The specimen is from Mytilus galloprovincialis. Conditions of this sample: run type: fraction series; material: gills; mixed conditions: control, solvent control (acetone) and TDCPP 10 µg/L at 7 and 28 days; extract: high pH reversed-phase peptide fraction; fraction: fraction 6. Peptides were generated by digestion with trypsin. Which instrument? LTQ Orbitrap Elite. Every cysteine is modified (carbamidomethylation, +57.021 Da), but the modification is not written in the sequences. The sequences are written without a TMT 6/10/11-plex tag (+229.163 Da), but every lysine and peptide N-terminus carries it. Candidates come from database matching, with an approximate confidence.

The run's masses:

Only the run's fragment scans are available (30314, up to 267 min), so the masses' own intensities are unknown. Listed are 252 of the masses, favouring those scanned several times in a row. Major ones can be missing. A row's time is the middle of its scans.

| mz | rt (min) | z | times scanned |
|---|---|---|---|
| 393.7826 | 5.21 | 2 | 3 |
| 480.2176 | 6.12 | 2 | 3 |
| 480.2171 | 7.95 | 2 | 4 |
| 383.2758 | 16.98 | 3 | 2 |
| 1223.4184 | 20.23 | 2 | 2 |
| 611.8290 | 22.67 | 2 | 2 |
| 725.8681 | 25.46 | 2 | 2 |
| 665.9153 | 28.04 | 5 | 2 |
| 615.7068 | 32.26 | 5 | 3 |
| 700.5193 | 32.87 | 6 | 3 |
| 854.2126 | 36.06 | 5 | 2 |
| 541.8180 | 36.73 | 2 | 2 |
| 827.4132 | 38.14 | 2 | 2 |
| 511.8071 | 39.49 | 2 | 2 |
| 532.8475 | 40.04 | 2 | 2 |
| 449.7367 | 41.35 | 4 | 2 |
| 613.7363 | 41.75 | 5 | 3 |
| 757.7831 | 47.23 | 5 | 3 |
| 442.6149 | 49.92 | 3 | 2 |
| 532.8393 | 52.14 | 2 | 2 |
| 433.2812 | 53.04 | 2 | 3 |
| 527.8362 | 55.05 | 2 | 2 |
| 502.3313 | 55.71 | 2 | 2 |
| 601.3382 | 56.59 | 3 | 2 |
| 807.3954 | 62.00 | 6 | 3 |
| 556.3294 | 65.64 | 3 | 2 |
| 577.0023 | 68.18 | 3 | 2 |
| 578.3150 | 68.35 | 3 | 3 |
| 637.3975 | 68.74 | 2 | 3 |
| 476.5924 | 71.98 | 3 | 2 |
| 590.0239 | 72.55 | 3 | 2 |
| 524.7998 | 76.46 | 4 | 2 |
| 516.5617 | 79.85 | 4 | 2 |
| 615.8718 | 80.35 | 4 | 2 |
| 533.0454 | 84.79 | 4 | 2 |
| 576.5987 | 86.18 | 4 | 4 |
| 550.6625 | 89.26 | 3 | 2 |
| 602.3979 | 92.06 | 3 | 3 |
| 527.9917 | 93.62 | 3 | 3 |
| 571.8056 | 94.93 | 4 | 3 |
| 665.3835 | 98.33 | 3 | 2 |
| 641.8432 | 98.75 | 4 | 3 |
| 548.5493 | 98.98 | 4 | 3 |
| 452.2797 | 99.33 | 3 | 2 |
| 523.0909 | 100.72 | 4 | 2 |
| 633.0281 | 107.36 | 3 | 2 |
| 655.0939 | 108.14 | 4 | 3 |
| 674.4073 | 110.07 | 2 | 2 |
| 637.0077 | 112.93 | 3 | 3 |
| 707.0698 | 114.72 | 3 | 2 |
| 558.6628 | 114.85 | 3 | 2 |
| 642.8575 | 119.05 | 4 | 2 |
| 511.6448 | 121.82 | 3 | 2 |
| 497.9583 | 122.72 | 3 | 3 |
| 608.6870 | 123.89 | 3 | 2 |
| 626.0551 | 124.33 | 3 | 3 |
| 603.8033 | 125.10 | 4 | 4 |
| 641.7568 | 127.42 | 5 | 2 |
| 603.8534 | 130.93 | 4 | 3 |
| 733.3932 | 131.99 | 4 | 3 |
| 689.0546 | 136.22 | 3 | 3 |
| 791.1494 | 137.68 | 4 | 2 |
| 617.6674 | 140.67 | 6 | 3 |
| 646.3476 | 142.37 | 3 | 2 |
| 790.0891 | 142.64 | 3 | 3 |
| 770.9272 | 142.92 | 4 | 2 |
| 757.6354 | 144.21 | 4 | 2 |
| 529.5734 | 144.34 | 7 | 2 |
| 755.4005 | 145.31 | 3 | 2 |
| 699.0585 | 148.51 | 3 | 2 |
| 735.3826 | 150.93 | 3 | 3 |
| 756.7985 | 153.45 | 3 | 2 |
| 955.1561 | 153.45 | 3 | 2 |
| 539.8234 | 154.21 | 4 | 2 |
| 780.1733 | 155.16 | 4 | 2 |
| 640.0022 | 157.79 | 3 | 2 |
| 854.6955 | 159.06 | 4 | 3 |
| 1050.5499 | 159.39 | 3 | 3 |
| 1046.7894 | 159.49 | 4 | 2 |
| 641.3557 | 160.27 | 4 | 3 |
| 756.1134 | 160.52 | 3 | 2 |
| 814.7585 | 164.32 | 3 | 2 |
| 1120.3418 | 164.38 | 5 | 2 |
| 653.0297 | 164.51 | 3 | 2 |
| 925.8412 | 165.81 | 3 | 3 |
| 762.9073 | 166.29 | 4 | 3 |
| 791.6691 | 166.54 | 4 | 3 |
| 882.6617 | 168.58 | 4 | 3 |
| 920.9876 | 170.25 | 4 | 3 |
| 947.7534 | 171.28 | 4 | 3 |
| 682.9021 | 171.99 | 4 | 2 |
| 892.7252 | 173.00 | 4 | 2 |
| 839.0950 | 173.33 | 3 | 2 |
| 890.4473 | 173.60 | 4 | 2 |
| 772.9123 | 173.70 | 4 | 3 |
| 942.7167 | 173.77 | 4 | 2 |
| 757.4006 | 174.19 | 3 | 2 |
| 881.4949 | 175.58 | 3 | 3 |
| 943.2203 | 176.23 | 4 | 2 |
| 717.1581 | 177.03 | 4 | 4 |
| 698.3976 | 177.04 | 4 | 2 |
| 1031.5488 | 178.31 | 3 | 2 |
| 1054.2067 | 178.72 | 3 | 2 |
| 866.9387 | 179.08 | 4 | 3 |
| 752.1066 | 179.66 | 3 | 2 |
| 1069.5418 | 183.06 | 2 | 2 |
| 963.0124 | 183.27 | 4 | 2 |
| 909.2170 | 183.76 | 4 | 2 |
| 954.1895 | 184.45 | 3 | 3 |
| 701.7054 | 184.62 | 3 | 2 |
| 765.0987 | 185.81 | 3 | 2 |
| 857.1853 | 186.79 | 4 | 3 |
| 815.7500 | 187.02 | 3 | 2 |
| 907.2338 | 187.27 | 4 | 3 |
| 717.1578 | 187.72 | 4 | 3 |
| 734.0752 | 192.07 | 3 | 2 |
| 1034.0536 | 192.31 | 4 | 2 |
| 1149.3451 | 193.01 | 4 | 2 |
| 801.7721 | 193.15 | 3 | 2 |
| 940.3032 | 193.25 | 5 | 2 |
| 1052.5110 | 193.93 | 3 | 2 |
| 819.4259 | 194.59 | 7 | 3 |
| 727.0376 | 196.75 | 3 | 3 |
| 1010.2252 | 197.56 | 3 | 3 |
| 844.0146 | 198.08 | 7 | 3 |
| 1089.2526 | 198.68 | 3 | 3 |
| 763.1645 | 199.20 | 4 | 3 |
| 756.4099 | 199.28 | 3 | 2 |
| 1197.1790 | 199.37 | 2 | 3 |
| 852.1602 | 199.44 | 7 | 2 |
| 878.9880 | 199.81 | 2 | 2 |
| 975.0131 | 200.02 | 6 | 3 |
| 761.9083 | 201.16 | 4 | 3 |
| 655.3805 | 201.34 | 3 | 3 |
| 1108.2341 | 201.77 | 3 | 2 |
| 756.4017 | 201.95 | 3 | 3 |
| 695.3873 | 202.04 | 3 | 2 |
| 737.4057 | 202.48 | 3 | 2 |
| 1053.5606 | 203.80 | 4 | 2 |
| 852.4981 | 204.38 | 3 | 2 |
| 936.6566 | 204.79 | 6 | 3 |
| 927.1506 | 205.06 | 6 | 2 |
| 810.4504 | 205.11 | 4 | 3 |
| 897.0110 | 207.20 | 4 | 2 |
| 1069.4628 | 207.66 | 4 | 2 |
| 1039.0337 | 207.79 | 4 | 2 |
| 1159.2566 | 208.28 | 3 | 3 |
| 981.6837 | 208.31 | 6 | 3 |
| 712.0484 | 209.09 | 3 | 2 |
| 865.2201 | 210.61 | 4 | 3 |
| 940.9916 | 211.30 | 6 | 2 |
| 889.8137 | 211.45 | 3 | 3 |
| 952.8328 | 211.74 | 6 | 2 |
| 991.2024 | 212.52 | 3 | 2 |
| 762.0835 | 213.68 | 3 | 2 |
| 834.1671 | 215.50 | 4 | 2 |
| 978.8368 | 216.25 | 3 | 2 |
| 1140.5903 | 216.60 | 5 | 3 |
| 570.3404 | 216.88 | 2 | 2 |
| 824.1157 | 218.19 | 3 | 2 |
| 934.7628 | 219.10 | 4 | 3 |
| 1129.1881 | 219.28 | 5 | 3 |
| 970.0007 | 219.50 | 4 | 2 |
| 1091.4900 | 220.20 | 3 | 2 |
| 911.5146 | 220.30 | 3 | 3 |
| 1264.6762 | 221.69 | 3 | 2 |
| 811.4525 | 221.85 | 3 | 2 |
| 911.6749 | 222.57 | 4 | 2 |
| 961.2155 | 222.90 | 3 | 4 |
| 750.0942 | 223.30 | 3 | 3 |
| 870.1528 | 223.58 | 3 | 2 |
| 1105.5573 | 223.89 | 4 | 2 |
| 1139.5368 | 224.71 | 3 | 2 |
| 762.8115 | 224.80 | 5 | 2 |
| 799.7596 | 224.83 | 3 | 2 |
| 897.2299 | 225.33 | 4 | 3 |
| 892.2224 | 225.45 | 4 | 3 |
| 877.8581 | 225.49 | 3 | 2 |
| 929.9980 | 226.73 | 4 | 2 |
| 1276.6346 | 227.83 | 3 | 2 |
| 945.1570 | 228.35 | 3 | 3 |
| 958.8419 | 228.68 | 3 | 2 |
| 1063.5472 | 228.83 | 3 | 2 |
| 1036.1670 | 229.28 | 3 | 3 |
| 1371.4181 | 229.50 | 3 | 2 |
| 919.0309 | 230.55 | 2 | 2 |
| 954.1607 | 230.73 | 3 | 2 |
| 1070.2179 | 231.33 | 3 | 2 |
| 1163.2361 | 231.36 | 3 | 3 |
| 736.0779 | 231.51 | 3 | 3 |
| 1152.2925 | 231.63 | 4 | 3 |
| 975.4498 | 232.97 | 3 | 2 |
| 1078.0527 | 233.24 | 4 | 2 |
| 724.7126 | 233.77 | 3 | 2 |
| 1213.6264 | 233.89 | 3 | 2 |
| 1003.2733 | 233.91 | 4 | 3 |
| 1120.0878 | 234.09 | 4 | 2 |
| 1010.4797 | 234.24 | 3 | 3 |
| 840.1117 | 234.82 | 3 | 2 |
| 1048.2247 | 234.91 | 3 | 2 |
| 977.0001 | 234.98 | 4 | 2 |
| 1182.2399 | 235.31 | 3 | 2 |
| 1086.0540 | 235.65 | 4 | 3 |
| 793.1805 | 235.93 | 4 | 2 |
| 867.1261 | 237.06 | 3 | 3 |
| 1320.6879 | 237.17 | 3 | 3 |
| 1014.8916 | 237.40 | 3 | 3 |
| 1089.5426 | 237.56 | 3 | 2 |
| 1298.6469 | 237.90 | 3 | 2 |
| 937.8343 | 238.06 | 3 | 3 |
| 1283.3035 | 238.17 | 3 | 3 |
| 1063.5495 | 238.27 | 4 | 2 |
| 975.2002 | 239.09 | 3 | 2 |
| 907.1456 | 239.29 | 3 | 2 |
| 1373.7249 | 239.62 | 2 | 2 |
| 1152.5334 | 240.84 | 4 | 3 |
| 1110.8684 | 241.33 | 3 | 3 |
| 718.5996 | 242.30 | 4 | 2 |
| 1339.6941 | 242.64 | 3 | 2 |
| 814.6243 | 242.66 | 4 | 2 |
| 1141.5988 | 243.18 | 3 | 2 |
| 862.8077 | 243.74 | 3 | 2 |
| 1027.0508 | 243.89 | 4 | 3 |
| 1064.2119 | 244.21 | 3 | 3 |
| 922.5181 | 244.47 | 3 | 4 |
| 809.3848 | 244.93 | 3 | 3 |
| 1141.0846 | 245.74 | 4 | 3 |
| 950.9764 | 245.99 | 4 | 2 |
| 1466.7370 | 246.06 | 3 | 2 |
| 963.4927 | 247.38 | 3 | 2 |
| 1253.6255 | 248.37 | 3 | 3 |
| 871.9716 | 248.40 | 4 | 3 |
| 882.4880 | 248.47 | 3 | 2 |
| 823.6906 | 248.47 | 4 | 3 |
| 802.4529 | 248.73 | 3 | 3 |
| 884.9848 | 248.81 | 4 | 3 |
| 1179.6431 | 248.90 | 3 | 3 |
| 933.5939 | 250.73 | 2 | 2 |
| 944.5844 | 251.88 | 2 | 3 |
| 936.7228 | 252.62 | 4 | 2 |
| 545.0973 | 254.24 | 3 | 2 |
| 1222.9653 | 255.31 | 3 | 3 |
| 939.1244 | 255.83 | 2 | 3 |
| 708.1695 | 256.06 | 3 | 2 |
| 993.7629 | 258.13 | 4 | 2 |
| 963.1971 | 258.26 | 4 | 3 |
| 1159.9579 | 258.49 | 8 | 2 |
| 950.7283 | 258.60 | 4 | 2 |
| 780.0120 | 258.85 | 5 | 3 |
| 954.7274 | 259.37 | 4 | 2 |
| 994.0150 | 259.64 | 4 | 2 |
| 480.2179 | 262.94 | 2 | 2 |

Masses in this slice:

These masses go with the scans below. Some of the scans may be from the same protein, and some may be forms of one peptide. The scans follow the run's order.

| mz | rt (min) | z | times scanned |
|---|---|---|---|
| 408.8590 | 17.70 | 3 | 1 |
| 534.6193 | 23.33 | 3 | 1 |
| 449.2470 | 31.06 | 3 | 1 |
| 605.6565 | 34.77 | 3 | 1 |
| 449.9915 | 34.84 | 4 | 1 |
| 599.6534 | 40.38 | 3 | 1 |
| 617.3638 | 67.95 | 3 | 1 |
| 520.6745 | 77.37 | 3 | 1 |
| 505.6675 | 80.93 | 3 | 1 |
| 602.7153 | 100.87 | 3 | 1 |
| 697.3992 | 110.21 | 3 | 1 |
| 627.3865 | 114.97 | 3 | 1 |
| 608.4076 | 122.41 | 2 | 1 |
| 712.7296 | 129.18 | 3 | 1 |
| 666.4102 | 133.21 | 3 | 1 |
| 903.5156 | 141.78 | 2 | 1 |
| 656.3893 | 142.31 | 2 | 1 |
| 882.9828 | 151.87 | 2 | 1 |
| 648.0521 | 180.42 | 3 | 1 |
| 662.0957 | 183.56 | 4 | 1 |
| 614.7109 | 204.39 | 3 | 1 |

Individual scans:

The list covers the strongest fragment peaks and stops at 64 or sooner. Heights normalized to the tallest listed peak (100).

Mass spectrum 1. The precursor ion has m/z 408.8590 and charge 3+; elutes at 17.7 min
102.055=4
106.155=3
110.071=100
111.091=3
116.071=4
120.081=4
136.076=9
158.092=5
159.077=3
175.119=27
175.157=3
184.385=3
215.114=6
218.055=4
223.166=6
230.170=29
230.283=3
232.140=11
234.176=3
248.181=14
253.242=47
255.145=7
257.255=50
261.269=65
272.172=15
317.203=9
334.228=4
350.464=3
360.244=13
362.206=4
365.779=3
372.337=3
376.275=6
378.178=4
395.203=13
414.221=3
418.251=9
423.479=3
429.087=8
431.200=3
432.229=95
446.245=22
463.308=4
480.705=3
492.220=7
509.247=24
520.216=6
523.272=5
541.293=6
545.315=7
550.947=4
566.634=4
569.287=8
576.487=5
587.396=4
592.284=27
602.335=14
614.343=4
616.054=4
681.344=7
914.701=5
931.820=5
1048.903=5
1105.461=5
Explained peaks:
y1: 175.119
y2: 232.140
y3: 395.203
y4: 509.247
b1: 317.203
b2: 432.229
b3: 569.287
y1-NH3: 158.092
y2-NH3: 215.114
y3-NH3: 378.178
y4-NH3: 492.220
y5-CH4SO: 592.284
b2-H2O: 414.221
a3: 541.293
imm H: 110.071
imm Y: 136.076
cleaved tag: 230.170
Proposed peptide: SDHM(+15.99)NYGR
ID confidence: confident
Also possible: none

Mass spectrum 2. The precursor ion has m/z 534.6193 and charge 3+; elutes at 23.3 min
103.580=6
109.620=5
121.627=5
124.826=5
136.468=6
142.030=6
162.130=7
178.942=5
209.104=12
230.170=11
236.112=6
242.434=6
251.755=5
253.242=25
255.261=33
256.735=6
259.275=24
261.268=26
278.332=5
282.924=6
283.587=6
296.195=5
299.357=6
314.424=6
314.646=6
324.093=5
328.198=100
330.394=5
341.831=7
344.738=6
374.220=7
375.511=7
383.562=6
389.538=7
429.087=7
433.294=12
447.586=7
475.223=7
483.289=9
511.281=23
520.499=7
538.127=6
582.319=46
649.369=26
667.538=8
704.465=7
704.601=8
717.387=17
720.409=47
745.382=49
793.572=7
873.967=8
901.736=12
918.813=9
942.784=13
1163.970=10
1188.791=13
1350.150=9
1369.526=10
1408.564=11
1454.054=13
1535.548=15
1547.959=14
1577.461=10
Explained peaks:
y2: 433.294
y4: 649.369
y5: 720.409
b2: 374.220
b3: 511.281
b4: 582.319
b5: 745.382
a3: 483.289
a5: 717.387
cleaved tag: 230.170
Proposed peptide: SGHAYHADTGK
ID confidence: confident
Also possible: none

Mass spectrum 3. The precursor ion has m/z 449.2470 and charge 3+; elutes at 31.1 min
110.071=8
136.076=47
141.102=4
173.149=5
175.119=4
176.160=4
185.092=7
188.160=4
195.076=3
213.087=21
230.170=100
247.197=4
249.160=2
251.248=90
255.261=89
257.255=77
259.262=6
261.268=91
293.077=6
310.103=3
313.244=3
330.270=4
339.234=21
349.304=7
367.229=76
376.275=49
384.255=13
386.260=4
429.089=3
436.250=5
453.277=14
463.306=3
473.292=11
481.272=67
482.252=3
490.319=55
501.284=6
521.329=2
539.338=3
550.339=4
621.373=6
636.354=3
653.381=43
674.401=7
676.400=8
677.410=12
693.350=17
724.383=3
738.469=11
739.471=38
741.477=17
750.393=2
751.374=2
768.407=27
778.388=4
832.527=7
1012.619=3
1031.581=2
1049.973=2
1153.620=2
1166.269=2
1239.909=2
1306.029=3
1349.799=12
Explained peaks:
y1: 376.275
y2: 490.319
y3: 653.381
y4: 768.407
b1: 367.229
b2: 481.272
b4: 693.350
y2-NH3: 473.292
y3-NH3: 636.354
y4-H2O: 750.393
y4-NH3: 751.374
a1: 339.234
a2: 453.277
imm H: 110.071
imm Y: 136.076
cleaved tag: 230.170
Proposed peptide: HNPDYNK
ID confidence: confident
Also possible: none

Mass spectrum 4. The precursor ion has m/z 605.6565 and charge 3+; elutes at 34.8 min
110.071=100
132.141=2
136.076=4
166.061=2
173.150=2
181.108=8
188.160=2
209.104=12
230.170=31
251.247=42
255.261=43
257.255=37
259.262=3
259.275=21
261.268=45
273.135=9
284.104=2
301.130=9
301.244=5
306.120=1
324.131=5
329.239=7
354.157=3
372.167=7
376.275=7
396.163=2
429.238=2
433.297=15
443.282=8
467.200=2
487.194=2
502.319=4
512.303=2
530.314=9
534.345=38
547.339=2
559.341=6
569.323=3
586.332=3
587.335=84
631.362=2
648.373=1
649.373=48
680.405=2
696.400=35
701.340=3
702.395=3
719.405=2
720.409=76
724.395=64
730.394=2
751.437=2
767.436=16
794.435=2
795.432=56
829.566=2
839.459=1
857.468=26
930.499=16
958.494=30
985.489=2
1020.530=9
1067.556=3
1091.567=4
Relative to scan 2, the neutral mass is about 213.11 Da heavier. The peaks in common include that scan's y2, y4 and y5. Moved by the same mass: scan 2's b2 to 587.335 (b4 here), b3 to 724.395 (b5 here), b4 to 795.432 (b6 here), b5 to 958.494 (b7 here).
Explained peaks:
y1: 376.275
y2: 433.297
y3: 534.345
y4: 649.373
y5: 720.409
y6: 857.468
y6^2+: 429.238
y7: 1020.530
y8: 1091.567
b1: 329.239
b2: 443.282
b3: 530.314
b4: 587.335
b5: 724.395
b6: 795.432
b7: 958.494
y4-H2O: 631.362
y5-H2O: 702.395
y6-H2O: 839.459
b3-H2O: 512.303
b4-H2O: 569.323
a1: 301.244
a3: 502.319
a4: 559.341
a5: 696.400
a6: 767.436
a7: 930.499
int HA-CO: 181.108
int HA: 209.104
int YH-CO: 273.135
int YH: 301.130
int HAD: 324.131
int HAY: 372.167
int NSGH: 396.163
int YHAD: 487.194
imm H: 110.071
imm Y: 136.076
cleaved tag: 230.170
Proposed peptide: VNSGHAYHADTGK
ID confidence: confident
Also possible: none

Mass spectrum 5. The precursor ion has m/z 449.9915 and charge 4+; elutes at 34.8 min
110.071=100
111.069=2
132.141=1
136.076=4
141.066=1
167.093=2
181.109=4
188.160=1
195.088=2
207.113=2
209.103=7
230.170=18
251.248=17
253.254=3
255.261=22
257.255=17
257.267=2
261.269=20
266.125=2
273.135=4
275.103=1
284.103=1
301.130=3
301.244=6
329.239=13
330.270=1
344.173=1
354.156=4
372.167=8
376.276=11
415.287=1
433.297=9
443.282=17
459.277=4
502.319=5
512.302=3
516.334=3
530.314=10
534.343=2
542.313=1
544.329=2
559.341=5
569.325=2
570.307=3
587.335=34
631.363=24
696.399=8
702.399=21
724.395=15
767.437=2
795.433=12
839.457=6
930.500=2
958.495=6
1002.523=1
Relative to scan 4, the neutral mass is about 18.01 Da lighter. Recurring here: scan 4's b3, b4, b5, b6, b7, y1, y2 and y3. Moved by the same mass: that scan's y4 to 631.363, y5 to 702.399, y6 to 839.457, y7 to 1002.523.
Explained peaks:
y1: 376.276
y2: 433.297
y3: 534.343
y4: 631.363
y5: 702.399
y6: 839.457
y7: 1002.523
b1: 329.239
b2: 443.282
b3: 530.314
b4: 587.335
b5: 724.395
b6: 795.433
b7: 958.495
y3-H2O: 516.334
b3-H2O: 512.302
b4-H2O: 569.325
b4-NH3: 570.307
a1: 301.244
a2: 415.287
a3: 502.319
a4: 559.341
a5: 696.399
a6: 767.437
a7: 930.500
int GH-CO: 167.093
int HA-CO: 181.109
int GH: 195.088
int HA: 209.103
int GHA: 266.125
int YH-CO: 273.135
int YH: 301.130
int HAY: 372.167
imm H: 110.071
imm Y: 136.076
cleaved tag: 230.170
Proposed peptide: VNSGHAYHAD(-18.01)TGK
ID confidence: tentative
Also possible: VNSGHAYHADT(-18.01)GK [doubtful]
Positional isomers that this scan does not fully resolve.

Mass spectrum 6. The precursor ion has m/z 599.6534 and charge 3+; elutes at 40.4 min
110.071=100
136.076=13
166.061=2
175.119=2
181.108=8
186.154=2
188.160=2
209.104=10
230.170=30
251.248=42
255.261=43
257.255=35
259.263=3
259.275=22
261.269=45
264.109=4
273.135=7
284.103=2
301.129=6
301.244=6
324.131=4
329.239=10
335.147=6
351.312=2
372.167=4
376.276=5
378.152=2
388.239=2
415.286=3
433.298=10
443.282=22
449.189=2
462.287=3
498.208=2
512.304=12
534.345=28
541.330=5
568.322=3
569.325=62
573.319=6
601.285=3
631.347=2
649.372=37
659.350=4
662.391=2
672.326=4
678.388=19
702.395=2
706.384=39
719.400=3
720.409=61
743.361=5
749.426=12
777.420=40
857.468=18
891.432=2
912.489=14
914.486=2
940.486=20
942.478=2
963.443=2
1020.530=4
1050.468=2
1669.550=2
Against scan 4, this peptide measures about 18.01 Da lighter. The peaks in common include scan 4's b2, y1, y2, y3, y4, y5, y6 and y7. Shifted by that mass: that scan's b3 to 512.304, b4 to 569.325, b5 to 706.384, b6 to 777.420, b7 to 940.486.
Explained peaks:
y1: 376.276
y2: 433.298
y3: 534.345
y4: 649.372
y5: 720.409
y6: 857.468
y7: 1020.530
b1: 329.239
b2: 443.282
b3: 512.304
b4: 569.325
b5: 706.384
b6: 777.420
b7: 940.486
y5-H2O: 702.395
a1: 301.244
a2: 415.286
a4: 541.330
a5: 678.388
a6: 749.426
a7: 912.489
int HA-CO: 181.108
int HA: 209.104
int S(-18.01)GH: 264.109
int YH-CO: 273.135
int YH: 301.129
int HAD: 324.131
int S(-18.01)GHA: 335.147
int HAY: 372.167
int NS(-18.01)GH: 378.152
imm H: 110.071
imm Y: 136.076
cleaved tag: 230.170
Proposed peptide: VNS(-18.01)GHAYHADTGK
ID confidence: fairly confident
Also possible: none

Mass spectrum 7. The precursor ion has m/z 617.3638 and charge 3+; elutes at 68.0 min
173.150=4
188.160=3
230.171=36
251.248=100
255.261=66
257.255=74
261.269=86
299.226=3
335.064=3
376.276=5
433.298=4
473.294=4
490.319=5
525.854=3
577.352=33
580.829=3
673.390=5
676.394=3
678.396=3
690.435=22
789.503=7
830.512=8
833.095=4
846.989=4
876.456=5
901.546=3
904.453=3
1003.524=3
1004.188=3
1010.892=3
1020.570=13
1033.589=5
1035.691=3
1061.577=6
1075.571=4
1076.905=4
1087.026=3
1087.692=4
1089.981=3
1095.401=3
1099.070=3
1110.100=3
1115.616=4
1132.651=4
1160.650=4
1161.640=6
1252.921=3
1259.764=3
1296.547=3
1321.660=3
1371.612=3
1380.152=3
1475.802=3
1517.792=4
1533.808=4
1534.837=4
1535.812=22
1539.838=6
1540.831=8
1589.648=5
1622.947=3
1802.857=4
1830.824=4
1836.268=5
Explained peaks:
y1: 376.276
y2: 490.319
y3: 577.352
y4: 690.435
y5: 789.503
y7: 1020.570
b3: 830.512
b4: 901.546
b5: 1061.577
b6: 1160.650
b6^2+: 580.829
y2-NH3: 473.294
a5: 1033.589
a6: 1132.651
cleaved tag: 230.171
Proposed peptide: QKDACVISNK
ID confidence: confident
Also possible: none

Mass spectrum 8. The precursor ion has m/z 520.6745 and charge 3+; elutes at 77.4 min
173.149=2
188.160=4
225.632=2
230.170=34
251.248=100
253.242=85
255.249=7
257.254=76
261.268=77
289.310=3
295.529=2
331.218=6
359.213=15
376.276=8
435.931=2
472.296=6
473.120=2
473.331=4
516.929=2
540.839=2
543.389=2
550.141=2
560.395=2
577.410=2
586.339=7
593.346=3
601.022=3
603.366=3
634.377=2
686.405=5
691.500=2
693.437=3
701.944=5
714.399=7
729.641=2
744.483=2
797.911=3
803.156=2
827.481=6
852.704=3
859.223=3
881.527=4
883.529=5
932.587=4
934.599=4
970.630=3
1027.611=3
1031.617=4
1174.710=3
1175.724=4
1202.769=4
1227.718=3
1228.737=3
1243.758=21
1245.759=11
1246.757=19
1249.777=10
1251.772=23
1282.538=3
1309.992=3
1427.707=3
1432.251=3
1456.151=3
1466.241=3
Explained peaks:
y1: 376.276
b1: 359.213
b2: 472.296
b3: 586.339
b4: 714.399
b5: 827.481
a1: 331.218
a4: 686.405
cleaved tag: 230.170
Proposed peptide: EINQLKK
ID confidence: leaning
Also possible: ELNQIKK [doubtful]
I/L variants: identical fragment masses.

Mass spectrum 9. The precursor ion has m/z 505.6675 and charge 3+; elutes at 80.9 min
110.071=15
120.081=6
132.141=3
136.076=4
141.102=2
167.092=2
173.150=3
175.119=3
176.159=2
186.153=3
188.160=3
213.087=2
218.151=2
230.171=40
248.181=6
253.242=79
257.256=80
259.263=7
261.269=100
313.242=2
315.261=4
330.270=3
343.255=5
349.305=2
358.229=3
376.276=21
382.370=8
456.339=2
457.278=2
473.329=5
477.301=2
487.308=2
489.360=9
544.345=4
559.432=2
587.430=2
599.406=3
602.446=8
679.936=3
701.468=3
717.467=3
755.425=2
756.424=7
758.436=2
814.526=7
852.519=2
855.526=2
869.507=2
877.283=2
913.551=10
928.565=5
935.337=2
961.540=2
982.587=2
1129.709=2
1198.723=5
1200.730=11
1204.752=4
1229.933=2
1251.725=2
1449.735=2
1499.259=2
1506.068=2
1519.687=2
Explained peaks:
y1: 376.276
y2: 489.360
y3: 602.446
y4: 717.467
y5: 814.526
y6: 928.565
b1: 587.430
b2: 701.468
b4: 913.551
b4^2+: 457.278
a1: 559.432
cleaved tag: 230.171
Proposed peptide: KNPDILK
ID confidence: leaning
Also possible: KNPDLIK [doubtful]; KNPDLLK [doubtful]
I/L variants: identical fragment masses.

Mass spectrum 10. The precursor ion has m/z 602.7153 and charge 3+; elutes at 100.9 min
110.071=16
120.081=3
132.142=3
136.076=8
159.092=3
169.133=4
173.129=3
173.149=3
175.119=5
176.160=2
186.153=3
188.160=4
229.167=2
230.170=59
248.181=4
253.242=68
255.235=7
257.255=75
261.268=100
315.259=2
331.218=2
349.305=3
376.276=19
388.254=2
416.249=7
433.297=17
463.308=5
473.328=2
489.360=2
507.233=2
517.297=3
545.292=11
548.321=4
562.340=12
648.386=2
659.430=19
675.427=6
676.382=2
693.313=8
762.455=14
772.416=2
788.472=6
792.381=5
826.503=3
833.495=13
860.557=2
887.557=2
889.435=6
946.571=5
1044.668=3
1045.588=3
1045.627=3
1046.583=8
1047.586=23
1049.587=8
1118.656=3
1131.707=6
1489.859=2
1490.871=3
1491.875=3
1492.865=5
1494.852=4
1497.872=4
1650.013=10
Explained peaks:
y1: 376.276
y2: 433.297
y3: 562.340
y4: 675.427
y5: 762.455
y6: 833.495
y7: 946.571
y9: 1118.656
b1: 331.218
b4: 860.557
b6: 1044.668
b7: 1131.707
cleaved tag: 230.170
Proposed peptide: TKATIASLEGK
ID confidence: confident
Also possible: none

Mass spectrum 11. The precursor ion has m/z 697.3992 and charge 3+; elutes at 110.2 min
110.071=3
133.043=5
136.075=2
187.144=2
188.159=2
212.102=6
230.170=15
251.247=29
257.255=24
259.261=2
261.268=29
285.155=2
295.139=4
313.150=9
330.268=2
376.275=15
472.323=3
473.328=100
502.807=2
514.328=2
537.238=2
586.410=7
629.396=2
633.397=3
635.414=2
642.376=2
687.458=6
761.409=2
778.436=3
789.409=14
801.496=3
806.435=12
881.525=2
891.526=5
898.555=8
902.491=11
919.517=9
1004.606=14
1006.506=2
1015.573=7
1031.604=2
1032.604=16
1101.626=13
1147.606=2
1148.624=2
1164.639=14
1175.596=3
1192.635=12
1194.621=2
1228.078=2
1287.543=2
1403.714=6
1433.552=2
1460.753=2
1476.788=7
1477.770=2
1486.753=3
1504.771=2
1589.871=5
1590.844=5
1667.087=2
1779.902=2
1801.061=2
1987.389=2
Explained peaks:
y1: 376.275
y2: 473.328
y3: 586.410
y4: 687.458
y5: 801.496
y6: 898.555
b2: 514.328
b4: 806.435
b5: 919.517
b6: 1032.604
b7: 1192.635
b10: 1504.771
y6-NH3: 881.525
b4-NH3: 789.409
b5-NH3: 902.491
b6-NH3: 1015.573
b7-NH3: 1175.596
b10-H2O: 1486.753
a4: 778.436
a5: 891.526
a6: 1004.606
a7: 1164.639
a10: 1476.788
int PN: 212.102
int PNT-H2O: 295.139
int PNT: 313.150
imm C(cam): 133.043
imm Y: 136.075
cleaved tag: 230.170
Proposed peptide: QRYEILCPNTIPK
ID confidence: confident
Also possible: none

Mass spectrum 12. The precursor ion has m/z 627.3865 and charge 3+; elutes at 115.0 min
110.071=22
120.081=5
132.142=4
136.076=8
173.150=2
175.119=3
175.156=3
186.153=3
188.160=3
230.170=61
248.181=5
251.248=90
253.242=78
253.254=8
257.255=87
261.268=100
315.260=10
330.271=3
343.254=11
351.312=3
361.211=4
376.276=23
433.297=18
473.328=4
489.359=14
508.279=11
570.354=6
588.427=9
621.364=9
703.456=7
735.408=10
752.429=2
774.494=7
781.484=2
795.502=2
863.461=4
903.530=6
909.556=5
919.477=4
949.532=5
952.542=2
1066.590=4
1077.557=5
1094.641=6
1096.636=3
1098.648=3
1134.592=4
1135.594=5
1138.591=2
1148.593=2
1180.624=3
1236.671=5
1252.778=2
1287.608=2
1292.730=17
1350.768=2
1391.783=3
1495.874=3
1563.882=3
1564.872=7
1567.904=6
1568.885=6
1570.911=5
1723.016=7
Explained peaks:
y1: 376.276
y2: 489.359
y3: 588.427
y4: 703.456
y5: 774.494
y6: 903.530
y7: 1066.590
y8: 1180.624
b1: 343.254
b7: 1292.730
b8: 1391.783
a1: 315.260
imm Y: 136.076
cleaved tag: 230.170
Proposed peptide: LKNYEADVLK
ID confidence: confident
Also possible: none

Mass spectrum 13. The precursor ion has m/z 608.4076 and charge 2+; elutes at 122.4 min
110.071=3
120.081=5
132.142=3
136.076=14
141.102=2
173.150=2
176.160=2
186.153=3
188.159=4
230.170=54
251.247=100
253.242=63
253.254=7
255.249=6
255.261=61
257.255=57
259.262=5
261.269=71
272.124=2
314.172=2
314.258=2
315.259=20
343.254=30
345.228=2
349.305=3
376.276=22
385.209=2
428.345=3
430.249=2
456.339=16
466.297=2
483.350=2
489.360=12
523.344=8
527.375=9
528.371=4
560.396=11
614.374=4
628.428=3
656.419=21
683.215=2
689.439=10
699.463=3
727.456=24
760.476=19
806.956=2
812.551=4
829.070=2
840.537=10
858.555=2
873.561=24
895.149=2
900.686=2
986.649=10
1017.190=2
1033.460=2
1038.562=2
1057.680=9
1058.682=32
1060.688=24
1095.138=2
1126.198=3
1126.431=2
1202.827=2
Explained peaks:
y1: 376.276
y2: 489.360
y3: 560.396
y4: 689.439
y5: 760.476
y6: 873.561
b1: 343.254
b2: 456.339
b3: 527.375
b4: 656.419
b5: 727.456
b6: 840.537
a1: 315.259
a2: 428.345
a4: 628.428
a5: 699.463
int AEA: 272.124
int IAE: 314.172
int IAEA: 385.209
cleaved tag: 230.170
Proposed peptide: LIAEAIK
ID confidence: confident
Also possible: none

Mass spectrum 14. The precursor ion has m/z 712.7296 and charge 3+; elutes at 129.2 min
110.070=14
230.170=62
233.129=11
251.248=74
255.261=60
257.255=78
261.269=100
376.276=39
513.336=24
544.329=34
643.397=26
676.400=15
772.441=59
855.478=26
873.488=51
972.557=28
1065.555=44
Explained peaks:
y1: 376.276
y2: 513.336
y3: 676.400
y6: 1065.555
b3: 544.329
b4: 643.397
b5: 772.441
b6: 873.488
b7: 972.557
b6-H2O: 855.478
imm H: 110.070
cleaved tag: 230.170
Proposed peptide: LNSVETVVPYEYHK
ID confidence: confident
Also possible: none

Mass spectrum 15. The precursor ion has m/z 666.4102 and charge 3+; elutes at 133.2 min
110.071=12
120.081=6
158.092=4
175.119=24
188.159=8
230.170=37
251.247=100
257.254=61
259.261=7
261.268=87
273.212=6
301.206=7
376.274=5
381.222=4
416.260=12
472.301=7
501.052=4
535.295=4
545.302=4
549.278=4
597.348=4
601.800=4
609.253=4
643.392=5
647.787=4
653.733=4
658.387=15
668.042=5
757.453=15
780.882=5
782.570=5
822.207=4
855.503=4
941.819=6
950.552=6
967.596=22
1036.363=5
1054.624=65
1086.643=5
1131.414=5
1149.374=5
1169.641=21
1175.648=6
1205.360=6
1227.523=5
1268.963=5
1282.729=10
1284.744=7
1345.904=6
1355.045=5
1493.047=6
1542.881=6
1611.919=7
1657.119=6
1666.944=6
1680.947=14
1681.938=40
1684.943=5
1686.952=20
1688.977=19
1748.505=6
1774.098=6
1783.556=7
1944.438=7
Explained peaks:
y1: 175.119
y3: 416.260
y4: 545.302
y5: 658.387
y6: 757.453
y8: 967.596
y9: 1054.624
y10: 1169.641
y11: 1282.729
b1: 301.206
b5^2+: 472.301
b12^2+: 855.503
y1-NH3: 158.092
a1: 273.212
int GKID: 643.392
cleaved tag: 230.170
Proposed peptide: AGKIDSPLVLEQLR
ID confidence: confident
Also possible: none

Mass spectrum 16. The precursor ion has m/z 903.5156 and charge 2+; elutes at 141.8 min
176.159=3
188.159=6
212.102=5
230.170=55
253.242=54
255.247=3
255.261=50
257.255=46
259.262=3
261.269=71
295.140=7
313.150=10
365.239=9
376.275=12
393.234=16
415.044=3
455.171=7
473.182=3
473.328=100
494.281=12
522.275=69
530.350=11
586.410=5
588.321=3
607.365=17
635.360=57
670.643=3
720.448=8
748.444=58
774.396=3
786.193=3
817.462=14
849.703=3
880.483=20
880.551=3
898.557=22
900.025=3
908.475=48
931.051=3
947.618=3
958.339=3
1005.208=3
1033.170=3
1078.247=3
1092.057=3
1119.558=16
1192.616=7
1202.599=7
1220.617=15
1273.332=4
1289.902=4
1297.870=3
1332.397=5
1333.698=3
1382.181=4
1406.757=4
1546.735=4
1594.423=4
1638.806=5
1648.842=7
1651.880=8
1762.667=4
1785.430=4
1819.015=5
Relative to scan 11, the neutral mass is about 284.16 Da lighter. The peaks in common include scan 11's y1, y2, y3 and y6. Shifted by that mass: scan 11's b4 to 522.275 (b2 here), b5 to 635.360 (b3 here), b6 to 748.444 (b4 here), b7 to 908.475 (b5 here), b10 to 1220.617 (b8 here).
Explained peaks:
y1: 376.275
y2: 473.328
y3: 586.410
y6: 898.557
b1: 393.234
b2: 522.275
b3: 635.360
b4: 748.444
b5: 908.475
b8: 1220.617
b9: 1333.698
y6-H2O: 880.551
b8-H2O: 1202.599
a1: 365.239
a2: 494.281
a3: 607.365
a4: 720.448
a5: 880.483
a8: 1192.616
int PN: 212.102
int PNT-H2O: 295.140
int PNT: 313.150
int CPNT: 473.182
cleaved tag: 230.170
Proposed peptide: YEILCPNTIPK
ID confidence: confident
Also possible: none

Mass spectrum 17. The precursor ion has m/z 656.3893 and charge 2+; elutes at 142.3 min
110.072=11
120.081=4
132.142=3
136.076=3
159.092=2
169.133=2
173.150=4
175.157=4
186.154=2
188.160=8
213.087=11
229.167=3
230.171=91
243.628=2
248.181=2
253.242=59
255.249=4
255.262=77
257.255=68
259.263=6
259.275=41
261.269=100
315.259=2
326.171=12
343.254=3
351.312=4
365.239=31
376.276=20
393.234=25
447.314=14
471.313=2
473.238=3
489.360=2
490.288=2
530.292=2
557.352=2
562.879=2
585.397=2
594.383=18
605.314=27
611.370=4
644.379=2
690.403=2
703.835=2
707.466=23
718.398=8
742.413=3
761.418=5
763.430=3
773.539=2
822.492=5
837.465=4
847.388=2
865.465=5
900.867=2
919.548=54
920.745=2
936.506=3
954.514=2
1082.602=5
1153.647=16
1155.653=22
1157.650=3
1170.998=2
Explained peaks:
y1: 376.276
y2: 447.314
y3: 594.383
y4: 707.466
y5: 822.492
y6: 919.548
b1: 393.234
b2: 490.288
b3: 605.314
b4: 718.398
b5: 865.465
b6: 936.506
a1: 365.239
a4: 690.403
int PDL: 326.171
int PDLF: 473.238
imm F: 120.081
imm Y: 136.076
cleaved tag: 230.171
Proposed peptide: YPDLFAK
ID confidence: fairly confident
Also possible: none

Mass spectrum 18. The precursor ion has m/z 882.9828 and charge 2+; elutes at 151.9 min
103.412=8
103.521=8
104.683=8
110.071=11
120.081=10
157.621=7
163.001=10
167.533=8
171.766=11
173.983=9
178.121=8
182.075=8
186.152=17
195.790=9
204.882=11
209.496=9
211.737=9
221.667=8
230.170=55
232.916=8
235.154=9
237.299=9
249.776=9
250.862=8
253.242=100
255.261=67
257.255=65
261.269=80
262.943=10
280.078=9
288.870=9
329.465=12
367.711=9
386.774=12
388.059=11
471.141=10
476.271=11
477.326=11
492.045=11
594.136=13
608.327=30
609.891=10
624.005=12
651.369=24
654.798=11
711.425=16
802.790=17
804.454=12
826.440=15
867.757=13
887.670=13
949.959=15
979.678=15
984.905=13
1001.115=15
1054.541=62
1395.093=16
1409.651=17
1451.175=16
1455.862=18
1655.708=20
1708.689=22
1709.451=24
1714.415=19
Explained peaks:
y2: 477.326
y4: 711.425
b3: 608.327
b5: 826.440
b7: 1054.541
b2-H2O: 476.271
imm F: 120.081
cleaved tag: 230.170
Proposed peptide: TYNAFLDYATK
ID confidence: tentative
Also possible: none

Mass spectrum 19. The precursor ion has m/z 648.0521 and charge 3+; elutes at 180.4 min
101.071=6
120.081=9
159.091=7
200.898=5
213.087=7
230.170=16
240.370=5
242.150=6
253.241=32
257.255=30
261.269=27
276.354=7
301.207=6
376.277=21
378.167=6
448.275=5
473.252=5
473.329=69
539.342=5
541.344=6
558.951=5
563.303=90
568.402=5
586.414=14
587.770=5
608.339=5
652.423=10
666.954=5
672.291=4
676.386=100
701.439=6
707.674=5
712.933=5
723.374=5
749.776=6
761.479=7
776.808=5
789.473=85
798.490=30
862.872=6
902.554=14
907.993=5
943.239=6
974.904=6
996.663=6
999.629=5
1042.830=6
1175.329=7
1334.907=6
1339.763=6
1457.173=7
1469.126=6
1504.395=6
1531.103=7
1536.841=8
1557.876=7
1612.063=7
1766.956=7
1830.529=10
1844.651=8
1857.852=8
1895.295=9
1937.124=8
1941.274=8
Explained peaks:
y1: 376.277
y2: 473.329
y3: 586.414
y4: 701.439
y5: 798.490
b1: 301.207
b2: 448.275
b3: 563.303
b4: 676.386
b5: 789.473
b6: 902.554
y3-H2O: 568.402
a5: 761.479
int PD: 213.087
int IQ: 242.150
imm Q: 101.071
imm F: 120.081
cleaved tag: 230.170
Proposed peptide: AFDLIIQNPDLPK
ID confidence: confident
Also possible: none

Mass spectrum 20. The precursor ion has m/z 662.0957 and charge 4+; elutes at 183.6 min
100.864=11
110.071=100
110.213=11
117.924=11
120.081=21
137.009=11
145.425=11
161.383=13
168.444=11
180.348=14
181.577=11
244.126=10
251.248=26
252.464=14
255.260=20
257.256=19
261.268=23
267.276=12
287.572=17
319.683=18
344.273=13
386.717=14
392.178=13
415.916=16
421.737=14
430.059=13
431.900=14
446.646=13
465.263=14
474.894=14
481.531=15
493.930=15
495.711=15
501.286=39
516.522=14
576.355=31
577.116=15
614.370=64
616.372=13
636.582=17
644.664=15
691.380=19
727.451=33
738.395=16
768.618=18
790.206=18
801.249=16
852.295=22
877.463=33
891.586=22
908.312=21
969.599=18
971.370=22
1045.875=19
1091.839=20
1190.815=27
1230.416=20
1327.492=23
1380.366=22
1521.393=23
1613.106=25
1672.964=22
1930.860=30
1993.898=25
Explained peaks:
y3: 576.355
y4: 691.380
y5: 877.463
b3: 501.286
b4: 614.370
b5: 727.451
imm H: 110.071
imm F: 120.081
Proposed peptide: DGVLIHGLFMDGFHWDAEK
ID confidence: fairly confident
Also possible: none

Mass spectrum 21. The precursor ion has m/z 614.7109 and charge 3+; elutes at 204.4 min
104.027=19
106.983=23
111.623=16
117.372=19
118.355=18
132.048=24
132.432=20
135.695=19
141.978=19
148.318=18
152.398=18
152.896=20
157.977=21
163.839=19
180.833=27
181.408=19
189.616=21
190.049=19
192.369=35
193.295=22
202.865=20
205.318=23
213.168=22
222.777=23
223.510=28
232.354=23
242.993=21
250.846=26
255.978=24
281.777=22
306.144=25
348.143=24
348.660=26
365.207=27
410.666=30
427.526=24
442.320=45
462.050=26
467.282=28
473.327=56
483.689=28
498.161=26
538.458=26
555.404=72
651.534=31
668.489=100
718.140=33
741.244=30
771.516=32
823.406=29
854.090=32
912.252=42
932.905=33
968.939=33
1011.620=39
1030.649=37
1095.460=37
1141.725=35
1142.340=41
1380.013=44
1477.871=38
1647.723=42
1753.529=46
Explained peaks:
y2: 473.327
b2: 442.320
b3: 555.404
b4: 668.489
b7: 1011.620
Proposed peptide: VIILIDDLNMPK
ID confidence: fairly confident
Also possible: none

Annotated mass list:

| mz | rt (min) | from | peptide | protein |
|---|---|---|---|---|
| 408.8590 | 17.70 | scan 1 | SDHM(+15.99)NYGR | Uncharacterized protein (A0A8B6G9Y3) |
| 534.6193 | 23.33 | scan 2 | SGHAYHADTGK | MgC1q6 |
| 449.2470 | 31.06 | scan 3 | HNPDYNK | Uncharacterized protein (A0A8B6G9Y3) |
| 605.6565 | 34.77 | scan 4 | VNSGHAYHADTGK | MgC1q6 |
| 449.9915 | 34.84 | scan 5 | VNSGHAYHAD(-18.01)TGK (site uncertain) | MgC1q6 |
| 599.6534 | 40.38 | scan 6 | VNS(-18.01)GHAYHADTGK | MgC1q6 |
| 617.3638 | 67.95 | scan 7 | QKDACVISNK | Transmembrane 9 superfamily member (A0A8B6CSF5) |
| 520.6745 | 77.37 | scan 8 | EINQLKK (I or L uncertain) | Myosin heavy chain (A0A8B6EPW8) |
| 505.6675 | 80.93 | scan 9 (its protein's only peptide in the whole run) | KNPDILK (I or L uncertain) | TFIIS N-terminal domain-containing protein (A0A8B6EA61) (rests on one peptide) |
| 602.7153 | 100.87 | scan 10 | TKATIASLEGK | Myosin heavy chain (A0A8B6EPW8) |
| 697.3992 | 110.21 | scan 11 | QRYEILCPNTIPK | Myosin heavy chain (A0A8B6EPW8) |
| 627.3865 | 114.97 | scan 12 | LKNYEADVLK | Myosin heavy chain (A0A8B6EPW8) |
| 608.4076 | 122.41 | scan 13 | LIAEAIK | Dynein heavy chain, axonemal (A0A8B6E1I1) |
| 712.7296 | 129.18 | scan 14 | LNSVETVVPYEYHK | Transmembrane 9 superfamily member (A0A8B6CSF5) |
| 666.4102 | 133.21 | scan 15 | AGKIDSPLVLEQLR | Myosin heavy chain (A0A8B6EPW8) |
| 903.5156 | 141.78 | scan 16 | YEILCPNTIPK | Myosin heavy chain (A0A8B6EPW8) |
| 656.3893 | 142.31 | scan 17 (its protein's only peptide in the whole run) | YPDLFAK | Dipeptidase (A0A8B6DQE9) (rests on one peptide) |
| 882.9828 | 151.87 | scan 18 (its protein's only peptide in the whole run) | TYNAFLDYATK (uncertain) | Doublecortin domain-containing protein (A0A8B6D2P4), if the peptide is right (rests on one peptide) |
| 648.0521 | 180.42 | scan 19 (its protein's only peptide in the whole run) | AFDLIIQNPDLPK | Glycine C-acetyltransferase (A0A8B6GJF2) (rests on one peptide) |
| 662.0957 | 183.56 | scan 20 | DGVLIHGLFMDGFHWDAEK | Dynein heavy chain, axonemal (A0A8B6E1I1) |
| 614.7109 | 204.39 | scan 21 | VIILIDDLNMPK | Dynein heavy chain, axonemal (A0A8B6E1I1) |

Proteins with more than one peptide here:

- Scans 1 and 3: 2 peptides of Uncharacterized protein (MGAL_10B035596, A0A8B6G9Y3). These scans cover residues 18-25 and 125-131 of its 215 residues.
- Scans 2, 4, 5 and 6: 2 peptides of Putative C1q domain containing protein MgC1q6 (MgC1q6, F0V443). These scans cover residues 129-141 of its 231 residues.
- Scans 7 and 14: 2 peptides of Transmembrane 9 superfamily member (MGAL_10B041230, A0A8B6CSF5). These scans cover residues 54-67 and 177-186 of its 332 residues.
- Scans 8, 10, 11, 12, 15 and 16: 6 peptides of Myosin heavy chain (MGAL_10B062845, A0A8B6EPW8). These scans cover residues 212-225, 251-263, 1207-1216, 1337-1347 and 1445-1451 of its 1489 residues.
- Scans 13, 20 and 21: 3 peptides of Dynein heavy chain, axonemal (MGAL_10B071738, A0A8B6E1I1). These scans cover residues 2166-2177, 3597-3603 and 4068-4086 of its 4170 residues.